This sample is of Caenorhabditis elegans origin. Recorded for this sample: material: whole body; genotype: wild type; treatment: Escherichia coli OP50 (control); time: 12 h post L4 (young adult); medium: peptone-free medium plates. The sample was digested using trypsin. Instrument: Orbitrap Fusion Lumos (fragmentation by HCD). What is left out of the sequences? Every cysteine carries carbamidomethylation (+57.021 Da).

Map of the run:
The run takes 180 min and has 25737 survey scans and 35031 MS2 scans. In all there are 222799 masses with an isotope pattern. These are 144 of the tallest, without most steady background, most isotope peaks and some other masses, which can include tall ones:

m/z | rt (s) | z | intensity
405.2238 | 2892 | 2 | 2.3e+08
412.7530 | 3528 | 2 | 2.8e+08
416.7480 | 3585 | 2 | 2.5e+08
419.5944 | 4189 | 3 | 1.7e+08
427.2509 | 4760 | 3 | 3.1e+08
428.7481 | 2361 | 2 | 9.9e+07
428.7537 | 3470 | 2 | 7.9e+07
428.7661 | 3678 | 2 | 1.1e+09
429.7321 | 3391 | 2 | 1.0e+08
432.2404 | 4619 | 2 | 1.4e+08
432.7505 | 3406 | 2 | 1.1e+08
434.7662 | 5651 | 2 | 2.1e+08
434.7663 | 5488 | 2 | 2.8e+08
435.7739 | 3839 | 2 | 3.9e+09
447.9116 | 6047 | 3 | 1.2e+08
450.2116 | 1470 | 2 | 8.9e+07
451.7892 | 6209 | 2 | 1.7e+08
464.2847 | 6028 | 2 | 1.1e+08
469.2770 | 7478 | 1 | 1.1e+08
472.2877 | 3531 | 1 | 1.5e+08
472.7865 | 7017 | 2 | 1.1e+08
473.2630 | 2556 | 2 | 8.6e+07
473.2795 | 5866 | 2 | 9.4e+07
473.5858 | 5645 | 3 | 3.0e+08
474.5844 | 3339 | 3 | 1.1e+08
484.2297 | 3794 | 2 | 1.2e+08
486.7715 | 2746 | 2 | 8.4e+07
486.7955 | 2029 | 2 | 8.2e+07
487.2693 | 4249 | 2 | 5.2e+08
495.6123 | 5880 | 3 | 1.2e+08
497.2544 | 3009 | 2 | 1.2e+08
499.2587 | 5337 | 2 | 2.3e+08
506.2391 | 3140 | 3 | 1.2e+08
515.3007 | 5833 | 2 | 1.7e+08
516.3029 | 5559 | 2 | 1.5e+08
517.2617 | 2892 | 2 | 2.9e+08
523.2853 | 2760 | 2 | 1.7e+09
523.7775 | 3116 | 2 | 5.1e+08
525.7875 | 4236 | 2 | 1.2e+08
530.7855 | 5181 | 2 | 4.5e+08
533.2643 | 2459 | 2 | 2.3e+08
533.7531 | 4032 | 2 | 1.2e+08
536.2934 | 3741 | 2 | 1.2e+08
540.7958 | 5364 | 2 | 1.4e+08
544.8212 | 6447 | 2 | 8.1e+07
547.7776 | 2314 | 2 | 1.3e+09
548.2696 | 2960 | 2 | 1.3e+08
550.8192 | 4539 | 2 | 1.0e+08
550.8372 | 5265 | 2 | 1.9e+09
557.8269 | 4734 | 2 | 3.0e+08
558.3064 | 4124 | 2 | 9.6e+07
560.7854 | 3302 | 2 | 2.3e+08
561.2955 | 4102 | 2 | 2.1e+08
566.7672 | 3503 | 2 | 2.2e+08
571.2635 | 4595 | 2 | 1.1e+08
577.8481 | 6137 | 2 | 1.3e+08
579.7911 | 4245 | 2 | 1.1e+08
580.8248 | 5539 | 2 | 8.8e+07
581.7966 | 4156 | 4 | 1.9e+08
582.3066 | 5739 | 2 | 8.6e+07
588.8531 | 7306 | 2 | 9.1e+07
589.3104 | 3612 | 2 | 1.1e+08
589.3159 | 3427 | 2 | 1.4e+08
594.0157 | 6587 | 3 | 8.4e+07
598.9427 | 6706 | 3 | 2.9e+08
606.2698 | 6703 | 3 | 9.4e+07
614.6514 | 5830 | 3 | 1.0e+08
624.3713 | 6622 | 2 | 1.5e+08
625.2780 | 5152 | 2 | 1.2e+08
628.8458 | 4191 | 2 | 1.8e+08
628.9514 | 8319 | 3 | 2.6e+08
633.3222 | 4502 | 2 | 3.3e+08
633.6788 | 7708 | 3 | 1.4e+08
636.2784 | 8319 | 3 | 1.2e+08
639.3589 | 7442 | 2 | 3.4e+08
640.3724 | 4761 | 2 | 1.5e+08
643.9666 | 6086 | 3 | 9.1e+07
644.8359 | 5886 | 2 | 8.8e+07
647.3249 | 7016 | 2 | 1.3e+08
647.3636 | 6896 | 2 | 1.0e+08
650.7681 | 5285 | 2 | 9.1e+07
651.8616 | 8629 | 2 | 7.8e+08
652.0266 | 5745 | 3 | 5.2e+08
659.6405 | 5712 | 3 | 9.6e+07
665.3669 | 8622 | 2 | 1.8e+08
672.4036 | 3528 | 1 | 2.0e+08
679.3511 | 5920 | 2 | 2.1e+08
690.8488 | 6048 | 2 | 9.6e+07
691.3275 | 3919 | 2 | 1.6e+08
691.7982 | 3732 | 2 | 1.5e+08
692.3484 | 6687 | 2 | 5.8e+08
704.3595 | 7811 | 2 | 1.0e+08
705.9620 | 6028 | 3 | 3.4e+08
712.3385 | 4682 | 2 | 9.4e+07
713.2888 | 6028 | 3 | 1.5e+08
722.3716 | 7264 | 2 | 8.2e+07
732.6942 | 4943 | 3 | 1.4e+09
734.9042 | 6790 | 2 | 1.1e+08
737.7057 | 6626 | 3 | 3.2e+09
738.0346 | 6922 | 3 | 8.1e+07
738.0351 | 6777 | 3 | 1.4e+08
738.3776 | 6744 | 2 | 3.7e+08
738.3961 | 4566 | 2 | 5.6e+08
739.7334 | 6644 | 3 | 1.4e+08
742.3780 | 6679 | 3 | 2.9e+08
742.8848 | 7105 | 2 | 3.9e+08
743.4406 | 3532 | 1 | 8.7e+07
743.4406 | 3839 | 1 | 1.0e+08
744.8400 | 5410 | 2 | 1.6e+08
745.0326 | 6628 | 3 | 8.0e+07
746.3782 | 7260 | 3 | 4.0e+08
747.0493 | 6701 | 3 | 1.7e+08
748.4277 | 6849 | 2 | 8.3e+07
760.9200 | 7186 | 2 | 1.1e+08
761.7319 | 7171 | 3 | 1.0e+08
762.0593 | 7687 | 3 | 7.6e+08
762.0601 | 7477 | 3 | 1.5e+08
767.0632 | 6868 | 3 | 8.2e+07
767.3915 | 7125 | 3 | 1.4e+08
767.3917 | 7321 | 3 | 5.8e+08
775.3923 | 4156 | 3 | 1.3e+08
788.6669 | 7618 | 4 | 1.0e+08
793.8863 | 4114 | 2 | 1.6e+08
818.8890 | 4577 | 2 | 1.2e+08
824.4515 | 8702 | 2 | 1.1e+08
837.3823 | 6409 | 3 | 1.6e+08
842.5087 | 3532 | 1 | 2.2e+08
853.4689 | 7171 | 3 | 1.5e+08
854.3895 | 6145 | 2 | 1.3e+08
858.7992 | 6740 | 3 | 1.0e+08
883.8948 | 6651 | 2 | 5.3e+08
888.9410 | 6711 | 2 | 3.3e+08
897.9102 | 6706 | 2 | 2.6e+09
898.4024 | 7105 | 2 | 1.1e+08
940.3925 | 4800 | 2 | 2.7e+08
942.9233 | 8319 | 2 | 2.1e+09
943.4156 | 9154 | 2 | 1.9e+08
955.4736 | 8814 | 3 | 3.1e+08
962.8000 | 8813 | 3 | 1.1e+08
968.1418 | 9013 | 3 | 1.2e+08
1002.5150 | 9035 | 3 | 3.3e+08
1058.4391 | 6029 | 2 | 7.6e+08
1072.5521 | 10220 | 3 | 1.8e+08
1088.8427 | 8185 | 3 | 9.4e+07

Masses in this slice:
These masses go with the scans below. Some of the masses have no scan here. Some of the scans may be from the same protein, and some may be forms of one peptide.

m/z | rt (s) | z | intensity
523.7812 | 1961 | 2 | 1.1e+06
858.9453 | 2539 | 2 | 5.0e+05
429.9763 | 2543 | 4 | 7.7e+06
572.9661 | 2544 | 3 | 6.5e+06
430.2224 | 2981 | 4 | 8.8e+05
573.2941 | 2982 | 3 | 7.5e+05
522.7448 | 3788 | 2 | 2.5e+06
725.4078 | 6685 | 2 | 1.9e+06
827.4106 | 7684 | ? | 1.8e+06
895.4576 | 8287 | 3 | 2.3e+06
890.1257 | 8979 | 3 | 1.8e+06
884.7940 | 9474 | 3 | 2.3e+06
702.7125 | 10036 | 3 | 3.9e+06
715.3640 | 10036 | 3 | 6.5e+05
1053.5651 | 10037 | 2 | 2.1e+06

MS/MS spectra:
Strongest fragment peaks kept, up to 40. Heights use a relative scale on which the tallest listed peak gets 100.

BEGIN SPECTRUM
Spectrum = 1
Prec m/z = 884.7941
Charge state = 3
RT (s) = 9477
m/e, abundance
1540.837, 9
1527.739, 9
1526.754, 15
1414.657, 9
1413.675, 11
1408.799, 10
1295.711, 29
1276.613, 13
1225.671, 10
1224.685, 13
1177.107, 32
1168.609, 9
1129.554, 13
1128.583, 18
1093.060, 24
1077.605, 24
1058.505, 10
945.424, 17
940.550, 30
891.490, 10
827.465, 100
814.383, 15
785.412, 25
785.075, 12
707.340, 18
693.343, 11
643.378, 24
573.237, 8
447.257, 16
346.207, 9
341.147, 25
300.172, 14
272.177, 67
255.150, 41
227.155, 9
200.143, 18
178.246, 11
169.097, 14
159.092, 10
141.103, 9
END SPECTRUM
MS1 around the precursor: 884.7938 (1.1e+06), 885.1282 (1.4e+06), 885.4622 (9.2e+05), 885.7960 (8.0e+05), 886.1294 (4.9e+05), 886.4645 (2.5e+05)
Best candidate: WLPAGDTMLQMIAFHLPSPVTAQK 99%
Fragment assignments:
827.465 y8
272.177 a2
1177.107 y22^2+
940.550 y9
1295.711 y12
785.412 y22^3+ iso1
341.147 PAGD internal
643.378 y6
1093.060 y20^2+
1077.605 y10
1128.583 y21^2+
447.257 y4
169.097 PA internal
300.172 b2
1224.685 y11
785.075 y22^3+
159.092 immonium W
1408.799 y13
346.207 y3
141.103 PA-CO internal
573.237 PAGDTM internal

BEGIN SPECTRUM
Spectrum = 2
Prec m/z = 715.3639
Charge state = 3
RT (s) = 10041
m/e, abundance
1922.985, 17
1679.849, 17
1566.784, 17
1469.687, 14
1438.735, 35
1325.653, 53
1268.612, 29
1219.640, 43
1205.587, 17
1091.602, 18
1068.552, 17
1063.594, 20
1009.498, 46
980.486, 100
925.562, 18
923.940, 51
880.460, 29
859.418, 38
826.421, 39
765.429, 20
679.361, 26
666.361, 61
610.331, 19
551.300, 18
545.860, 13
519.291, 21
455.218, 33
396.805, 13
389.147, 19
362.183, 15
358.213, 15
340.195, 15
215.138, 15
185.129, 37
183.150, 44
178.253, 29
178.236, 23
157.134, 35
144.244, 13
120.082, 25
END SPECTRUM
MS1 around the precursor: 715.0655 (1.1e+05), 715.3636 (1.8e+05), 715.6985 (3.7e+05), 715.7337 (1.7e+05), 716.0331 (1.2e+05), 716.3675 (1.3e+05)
Best candidate: ALLELQLGAEELFQTFQR with a potassium ion in place of a proton (+37.956 Da) (unlocalised) 90%
Fragment assignments:
980.486 y16^2+
1325.653 y11
923.940 y15^2+
826.421 y6
185.129 b2
157.134 a2
1438.735 y12
679.361 y5
120.082 immonium F
551.300 y4
1566.784 y13
1068.552 y8
1205.587 b11

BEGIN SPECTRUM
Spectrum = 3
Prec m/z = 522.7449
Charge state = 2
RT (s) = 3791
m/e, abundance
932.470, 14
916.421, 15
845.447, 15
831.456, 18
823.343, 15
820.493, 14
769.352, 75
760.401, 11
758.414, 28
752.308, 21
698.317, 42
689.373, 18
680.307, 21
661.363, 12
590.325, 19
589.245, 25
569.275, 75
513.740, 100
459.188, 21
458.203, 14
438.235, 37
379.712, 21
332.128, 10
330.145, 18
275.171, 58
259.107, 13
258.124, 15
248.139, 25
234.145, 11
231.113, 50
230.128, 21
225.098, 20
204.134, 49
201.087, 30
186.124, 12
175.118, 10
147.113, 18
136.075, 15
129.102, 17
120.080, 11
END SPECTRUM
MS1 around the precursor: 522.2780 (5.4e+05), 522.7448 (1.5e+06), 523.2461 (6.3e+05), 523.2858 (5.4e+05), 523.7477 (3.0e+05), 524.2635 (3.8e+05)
Best candidate: QFAEMYAGK 99%
Fragment assignments:
513.740 prec-H2O^2+
769.352 y7
569.275 y5
275.171 y3
204.134 y2
698.317 y6
438.235 y4
201.087 AE internal
589.245 b5-H2O
248.139 a2
459.188 b4-NH3
680.307 y6-H2O
752.308 b6-H2O
330.145 b3-NH3
147.113 y1
129.102 y1-H2O
916.421 y8
258.124 b2-H2O
823.343 b7-H2O
136.075 immonium Y
458.203 b4-H2O
259.107 b2-NH3
186.124 y2-H2O
120.080 immonium F
332.128 AEM internal

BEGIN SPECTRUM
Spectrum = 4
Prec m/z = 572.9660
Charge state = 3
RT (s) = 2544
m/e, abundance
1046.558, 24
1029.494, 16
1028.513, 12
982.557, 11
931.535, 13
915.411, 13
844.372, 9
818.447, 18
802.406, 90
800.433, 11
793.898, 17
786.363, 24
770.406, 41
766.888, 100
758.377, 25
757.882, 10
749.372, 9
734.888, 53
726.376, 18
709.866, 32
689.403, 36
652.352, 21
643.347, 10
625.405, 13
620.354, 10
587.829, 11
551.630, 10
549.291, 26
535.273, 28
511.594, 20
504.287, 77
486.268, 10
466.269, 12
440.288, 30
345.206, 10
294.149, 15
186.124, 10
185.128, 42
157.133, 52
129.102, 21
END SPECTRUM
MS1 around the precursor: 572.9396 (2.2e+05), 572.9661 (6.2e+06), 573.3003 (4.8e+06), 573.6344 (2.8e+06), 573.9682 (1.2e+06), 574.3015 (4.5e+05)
Best candidate: LANDEKDLEGKPLM[+15.9949]K 99%
Fragment assignments:
766.888 y13^2+
802.406 y14^2+
504.287 y4
734.888 y13-CH4SO^2+
157.133 a2
185.128 b2
770.406 y14-CH4SO^2+
689.403 y6
709.866 y12^2+
440.288 y4-CH4SO
535.273 y14^3+
758.377 y13-NH3^2+
786.363 b7
1046.558 y9
652.352 y11^2+
129.102 y1-H2O
511.594 y13^3+
818.447 y7
793.898 y14-NH3^2+
294.149 y2
625.405 y6-CH4SO
931.535 y8
466.269 y8^2+
800.433 y7-H2O
982.557 y9-CH4SO
587.829 y10^2+
186.124 GK internal
757.882 y13-H2O^2+
345.206 y6^2+
620.354 y11-CH4SO^2+
643.347 y11-H2O^2+

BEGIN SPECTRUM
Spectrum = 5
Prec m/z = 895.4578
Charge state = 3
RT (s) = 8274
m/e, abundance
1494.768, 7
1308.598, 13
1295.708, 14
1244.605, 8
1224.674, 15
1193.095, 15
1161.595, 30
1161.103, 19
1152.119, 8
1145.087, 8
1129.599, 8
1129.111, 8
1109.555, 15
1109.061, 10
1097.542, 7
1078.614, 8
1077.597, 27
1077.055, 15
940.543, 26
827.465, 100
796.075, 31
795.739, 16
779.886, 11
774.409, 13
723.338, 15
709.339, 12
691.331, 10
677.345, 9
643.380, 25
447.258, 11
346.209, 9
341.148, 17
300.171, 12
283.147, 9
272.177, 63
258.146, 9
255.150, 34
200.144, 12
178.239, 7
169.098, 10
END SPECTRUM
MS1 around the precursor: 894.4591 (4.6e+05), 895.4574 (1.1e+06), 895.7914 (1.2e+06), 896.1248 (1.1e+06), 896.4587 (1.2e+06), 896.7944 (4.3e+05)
Compared with scan 1, this peptide measures about 31.99 Da heavier. Recurring here: that scan's y3, y4, y6, y8, y9, y10, y11 and y12. Moved by the same mass, divided by the ion's charge: that scan's y20^2+ to 1109.061, y22^2+ to 1193.095, y22^3+ to 795.739.
Best candidate: WLPAGDTM[+15.9949]LQM[+15.9949]IAFHLPSPVTAQK 90%
Fragment assignments:
827.465 y8
272.177 a2
796.075 y22^3+ iso1
1077.597 y10
940.543 y9
643.380 y6
1161.103 y22-CH4SO^2+
341.148 PAGD internal
795.739 y22^3+
723.338 b7-H2O
1077.055 y20-CH4SO^2+
1109.555 y20^2+ iso1
1224.674 y11
1193.095 y22^2+
1295.708 y12
300.171 b2
447.258 y4
169.098 PA internal
1109.061 y20^2+
346.209 y3
258.146 y2-NH3

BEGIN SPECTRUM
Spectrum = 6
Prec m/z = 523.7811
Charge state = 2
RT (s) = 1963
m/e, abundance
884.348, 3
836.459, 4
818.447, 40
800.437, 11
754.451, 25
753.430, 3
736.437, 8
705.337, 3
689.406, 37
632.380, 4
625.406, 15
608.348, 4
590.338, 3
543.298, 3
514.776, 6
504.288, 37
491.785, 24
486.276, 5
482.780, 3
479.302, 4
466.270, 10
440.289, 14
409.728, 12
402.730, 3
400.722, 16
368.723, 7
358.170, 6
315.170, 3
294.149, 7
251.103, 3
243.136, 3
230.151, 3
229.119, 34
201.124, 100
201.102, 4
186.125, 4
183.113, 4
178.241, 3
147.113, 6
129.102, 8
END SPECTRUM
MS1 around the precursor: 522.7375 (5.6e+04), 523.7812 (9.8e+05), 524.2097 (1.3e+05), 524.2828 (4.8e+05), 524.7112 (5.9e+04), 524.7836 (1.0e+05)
Relative to scan 4, this peptide measures about 670.33 Da lighter. Shared peaks include that scan's y2, y4, y6, y7 and y8^2+.
Best candidate: DLEGKPLM[+15.9949]K 99%
Fragment assignments:
201.124 a2
818.447 y7
689.406 y6
504.288 y4
229.119 b2
754.451 y7-CH4SO
491.785 prec-CH4SO^2+
400.722 y7-H2O^2+
625.406 y6-CH4SO
440.289 y4-CH4SO
409.728 y7^2+
800.437 y7-H2O
466.270 y8^2+
129.102 y1-H2O
294.149 y2
514.776 prec-H2O^2+
147.113 y1
486.276 y4-H2O
632.380 y5
186.125 GK internal
836.459 b8-CH4SO
230.151 y2-CH4SO
315.170 EGK internal
243.136 LE internal

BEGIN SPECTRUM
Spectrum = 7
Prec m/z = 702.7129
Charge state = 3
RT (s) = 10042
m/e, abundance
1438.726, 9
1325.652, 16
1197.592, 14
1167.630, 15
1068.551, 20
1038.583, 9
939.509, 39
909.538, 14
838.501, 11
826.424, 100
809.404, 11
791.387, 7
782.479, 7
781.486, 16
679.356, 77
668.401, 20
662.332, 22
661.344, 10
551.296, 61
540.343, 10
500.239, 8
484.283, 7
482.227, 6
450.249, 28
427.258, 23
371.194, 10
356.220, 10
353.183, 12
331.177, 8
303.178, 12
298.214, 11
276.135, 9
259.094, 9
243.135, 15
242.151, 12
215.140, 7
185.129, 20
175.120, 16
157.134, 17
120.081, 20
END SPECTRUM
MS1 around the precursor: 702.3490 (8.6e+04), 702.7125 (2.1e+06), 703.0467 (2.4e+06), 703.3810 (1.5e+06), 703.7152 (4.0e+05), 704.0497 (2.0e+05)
Against scan 2, the neutral mass is about 37.95 Da lighter. Recurring here: scan 2's b2, y4, y5, y6, y8, y11 and y12. Moved by the same mass: that scan's b11 to 1167.630.
Best candidate: ALLELQLGAEELFQTFQR 99%
Fragment assignments:
826.424 y6
679.356 y5
551.296 y4
939.509 y7
450.249 y3
427.258 b4
662.332 y5-NH3
1068.551 y8
185.129 b2
120.081 immonium F
668.401 b6
157.134 a2
781.486 b7
1325.652 y11
175.120 y1
243.135 LE internal
1167.630 b11
1197.592 y9
909.538 b9
303.178 y2
242.151 LQ internal
353.183 ELQ-H2O internal
838.501 b8
809.404 y6-NH3
298.214 b3
540.343 b5
661.344 y5-H2O
371.194 ELQ internal
356.220 LLE internal
1438.726 y12
276.135 FQ internal
1038.583 b10
259.094 EE internal
331.177 y5-H2O^2+
215.140 LE-CO internal

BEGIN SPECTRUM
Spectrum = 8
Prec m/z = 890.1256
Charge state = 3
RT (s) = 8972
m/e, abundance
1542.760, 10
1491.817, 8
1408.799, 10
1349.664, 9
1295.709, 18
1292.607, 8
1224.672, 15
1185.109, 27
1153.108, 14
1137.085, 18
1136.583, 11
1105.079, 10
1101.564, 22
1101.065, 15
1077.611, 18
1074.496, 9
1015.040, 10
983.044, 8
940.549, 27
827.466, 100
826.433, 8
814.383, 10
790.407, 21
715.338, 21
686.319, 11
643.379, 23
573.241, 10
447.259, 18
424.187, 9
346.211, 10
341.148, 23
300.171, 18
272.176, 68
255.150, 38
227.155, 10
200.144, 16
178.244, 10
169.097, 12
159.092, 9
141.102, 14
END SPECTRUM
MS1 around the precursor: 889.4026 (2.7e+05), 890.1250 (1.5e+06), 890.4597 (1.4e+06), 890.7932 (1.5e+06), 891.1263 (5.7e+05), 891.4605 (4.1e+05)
Compared with scan 5, this peptide measures about 16.00 Da lighter. The peaks in common include that scan's y3, y4, y6, y8, y9, y10, y11 and y12. Moved by the same mass, divided by the ion's charge: scan 5's y20^2+ to 1101.065, y22^2+ to 1185.109, y22^3+ to 790.407.
Best candidate: WLPAGDTM[+15.9949]LQMIAFHLPSPVTAQK 50%; WLPAGDTMLQM[+15.9949]IAFHLPSPVTAQK 45%
Fragment assignments (first sequence):
827.466 y8
272.176 a2
940.549 y9
1185.109 y22^2+
643.379 y6
341.148 PAGD internal
1101.564 y20^2+ iso1
790.407 y22^3+
447.259 y4
1077.611 y10
300.171 b2
1137.085 y21^2+ iso1
1295.709 y12
1224.672 y11
1101.065 y20^2+
1153.108 y22-CH4SO^2+
141.102 PA-CO internal
169.097 PA internal
1136.583 y21^2+
1015.040 y18^2+
346.211 y3
1408.799 y13
159.092 immonium W
983.044 y18-CH4SO^2+

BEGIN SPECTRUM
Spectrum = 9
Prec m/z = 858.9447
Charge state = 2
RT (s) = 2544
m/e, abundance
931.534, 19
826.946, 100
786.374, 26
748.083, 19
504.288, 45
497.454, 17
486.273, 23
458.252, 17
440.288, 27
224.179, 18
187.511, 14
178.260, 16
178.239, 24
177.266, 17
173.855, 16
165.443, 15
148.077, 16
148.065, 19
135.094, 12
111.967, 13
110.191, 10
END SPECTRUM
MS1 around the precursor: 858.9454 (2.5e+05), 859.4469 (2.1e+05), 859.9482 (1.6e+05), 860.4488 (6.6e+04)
Same neutral mass as scan 4, in a different charge state and at about the same time. Shared peaks include scan 4's b7, y4 and y8.
Best candidate: LANDEKDLEGKPLM[+15.9949]K 60%; something else 40%
Fragment assignments:
826.946 prec-CH4SO^2+
504.288 y4
440.288 y4-CH4SO
786.374 b7
486.273 y4-H2O
931.534 y8

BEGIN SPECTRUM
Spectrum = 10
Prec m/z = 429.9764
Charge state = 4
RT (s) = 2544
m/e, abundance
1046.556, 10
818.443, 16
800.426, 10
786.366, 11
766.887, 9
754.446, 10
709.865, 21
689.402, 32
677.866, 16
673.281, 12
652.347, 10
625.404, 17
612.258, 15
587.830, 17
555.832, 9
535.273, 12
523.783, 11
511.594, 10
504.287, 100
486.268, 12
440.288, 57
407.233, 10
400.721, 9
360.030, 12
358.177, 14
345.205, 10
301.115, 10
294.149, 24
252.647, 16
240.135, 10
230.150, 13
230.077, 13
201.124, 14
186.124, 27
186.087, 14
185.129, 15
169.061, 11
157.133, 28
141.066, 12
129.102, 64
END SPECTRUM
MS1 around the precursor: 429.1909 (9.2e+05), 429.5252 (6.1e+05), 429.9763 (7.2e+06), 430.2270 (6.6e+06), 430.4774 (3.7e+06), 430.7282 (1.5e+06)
Same neutral mass as scan 4, at another charge and at about the same time. Recurring here: scan 4's y7, y9, y10^2+, y11^2+, y12^2+, y13^2+, y13^3+ and y14^3+.
Best candidate: LANDEKDLEGKPLM[+15.9949]K 99%
Fragment assignments:
504.287 y4
129.102 y1-H2O
440.288 y4-CH4SO
689.402 y6
157.133 a2
186.124 GK internal
294.149 y2
709.865 y12^2+
625.404 y6-CH4SO
587.830 y10^2+
252.647 y4^2+
677.866 y12-CH4SO^2+
818.443 y7
185.129 b2
186.087 AN internal
358.177 PLM[+15.9949] internal
230.077 ND internal
230.150 y2-CH4SO
535.273 y14^3+
786.366 b7
523.783 y9^2+
345.205 y6^2+
652.347 y11^2+
754.446 y7-CH4SO
1046.556 y9
407.233 y3
511.594 y13^3+
301.115 AND internal
766.887 y13^2+
555.832 y10-CH4SO^2+
400.721 y7-H2O^2+

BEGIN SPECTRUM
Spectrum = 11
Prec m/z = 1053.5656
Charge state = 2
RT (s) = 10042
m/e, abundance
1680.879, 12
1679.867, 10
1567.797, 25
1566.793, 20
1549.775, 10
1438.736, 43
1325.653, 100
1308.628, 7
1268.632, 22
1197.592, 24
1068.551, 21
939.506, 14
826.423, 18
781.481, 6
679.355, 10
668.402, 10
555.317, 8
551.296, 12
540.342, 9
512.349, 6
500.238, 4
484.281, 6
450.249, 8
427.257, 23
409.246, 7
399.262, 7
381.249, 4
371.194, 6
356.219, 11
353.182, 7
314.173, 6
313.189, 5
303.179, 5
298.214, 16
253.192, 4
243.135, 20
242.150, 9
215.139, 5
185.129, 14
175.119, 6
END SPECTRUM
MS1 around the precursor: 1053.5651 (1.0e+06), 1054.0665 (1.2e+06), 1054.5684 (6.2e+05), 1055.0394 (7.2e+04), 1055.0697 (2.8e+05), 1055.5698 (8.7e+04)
The same neutral mass as scan 7, at another charge and at about the same time. Recurring here: scan 7's y4, y5, y6, y7, y8, y9, y11 and y12.
Best candidate: ALLELQLGAEELFQTFQR 99%
Fragment assignments:
1325.653 y11
1438.736 y12
1567.797 y13 iso1
1197.592 y9
427.257 b4
1268.632 y10
1068.551 y8
243.135 LE internal
1566.793 y13
826.423 y6
298.214 b3
185.129 b2
939.506 y7
1680.879 y14 iso1
551.296 y4
356.219 LLE internal
1549.775 y13-NH3
679.355 y5
668.402 b6
1679.867 y14
540.342 b5
242.150 LQ internal
450.249 y3
409.246 b4-H2O
353.182 ELQ-H2O internal
399.262 a4
1308.628 y11-NH3
371.194 ELQ internal
512.349 a5
781.481 b7
484.281 LELQ internal
175.119 y1
215.139 LE-CO internal
303.179 y2

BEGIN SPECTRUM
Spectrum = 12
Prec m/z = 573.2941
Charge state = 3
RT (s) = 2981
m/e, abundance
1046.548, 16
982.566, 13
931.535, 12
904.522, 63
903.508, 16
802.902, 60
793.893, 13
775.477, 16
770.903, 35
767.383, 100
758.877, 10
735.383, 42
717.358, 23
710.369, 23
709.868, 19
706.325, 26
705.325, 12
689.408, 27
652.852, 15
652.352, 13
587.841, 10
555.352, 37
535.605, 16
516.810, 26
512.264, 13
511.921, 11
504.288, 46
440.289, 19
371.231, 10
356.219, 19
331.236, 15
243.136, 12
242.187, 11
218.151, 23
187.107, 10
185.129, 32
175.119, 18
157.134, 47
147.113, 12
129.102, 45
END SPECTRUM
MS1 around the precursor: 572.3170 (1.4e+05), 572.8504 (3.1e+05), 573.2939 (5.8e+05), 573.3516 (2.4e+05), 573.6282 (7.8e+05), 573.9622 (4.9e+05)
Compared with scan 10, the neutral mass is about 0.98 Da heavier. The peaks in common include that scan's b2, y4, y6, y9, y11^2+ and y12^2+. Moved by the same mass, divided by the ion's charge: scan 10's y13^2+ to 767.383, y13^3+ to 511.921, y14^3+ to 535.605.
Best candidate: LAN[+0.9840]DEKDLEGKPLM[+15.9949]K 95%
Fragment assignments:
767.383 y13^2+
802.902 y14^2+
157.134 a2
504.288 y4
129.102 y1-H2O
735.383 y13-CH4SO^2+
770.903 y14-CH4SO^2+
185.129 b2
689.408 y6
710.369 y12^2+ iso1
440.289 y4-CH4SO
709.868 y12^2+
1046.548 y9
535.605 y14^3+
652.852 y11^2+ iso1
982.566 y9-CH4SO
793.893 y14-H2O^2+
652.352 y11^2+
147.113 y1
931.535 y8
243.136 LE internal
511.921 y13^3+
758.877 y13-NH3^2+

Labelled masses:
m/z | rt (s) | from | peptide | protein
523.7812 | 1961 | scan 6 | DLEGKPLM[+15.9949]K | eef-2
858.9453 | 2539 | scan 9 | LANDEKDLEGKPLM[+15.9949]K (uncertain) | eef-2, if the peptide is right
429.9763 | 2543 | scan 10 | LANDEKDLEGKPLM[+15.9949]K | eef-2
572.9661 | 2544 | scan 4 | LANDEKDLEGKPLM[+15.9949]K | eef-2
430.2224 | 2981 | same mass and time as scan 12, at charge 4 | LAN[+0.9840]DEKDLEGKPLM[+15.9949]K | eef-2
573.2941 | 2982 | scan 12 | LAN[+0.9840]DEKDLEGKPLM[+15.9949]K | eef-2
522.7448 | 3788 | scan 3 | QFAEMYAGK | eef-2
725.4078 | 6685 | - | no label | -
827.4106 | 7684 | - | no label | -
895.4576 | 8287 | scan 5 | WLPAGDTM[+15.9949]LQM[+15.9949]IAFHLPSPVTAQK | eef-2
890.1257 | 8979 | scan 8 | WLPAGDTM[+15.9949]LQMIAFHLPSPVTAQK (site uncertain) | eef-2
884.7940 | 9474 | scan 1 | WLPAGDTMLQMIAFHLPSPVTAQK | eef-2
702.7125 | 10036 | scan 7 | ALLELQLGAEELFQTFQR | eef-2
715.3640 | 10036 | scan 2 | ALLELQLGAEELFQTFQR with a potassium ion in place of a proton (+37.956 Da); the site is not settled | eef-2
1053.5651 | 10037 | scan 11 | ALLELQLGAEELFQTFQR | eef-2

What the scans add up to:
- Scans 1, 2, 3, 4, 5, 6, 7, 8, 10, 11 and 12: 5 peptides of Elongation factor 2 (eef-2, P29691). These scans cover residues 175-192, 238-246, 317-331 and 337-360 of its 852 residues. Scan 9 may belong here too.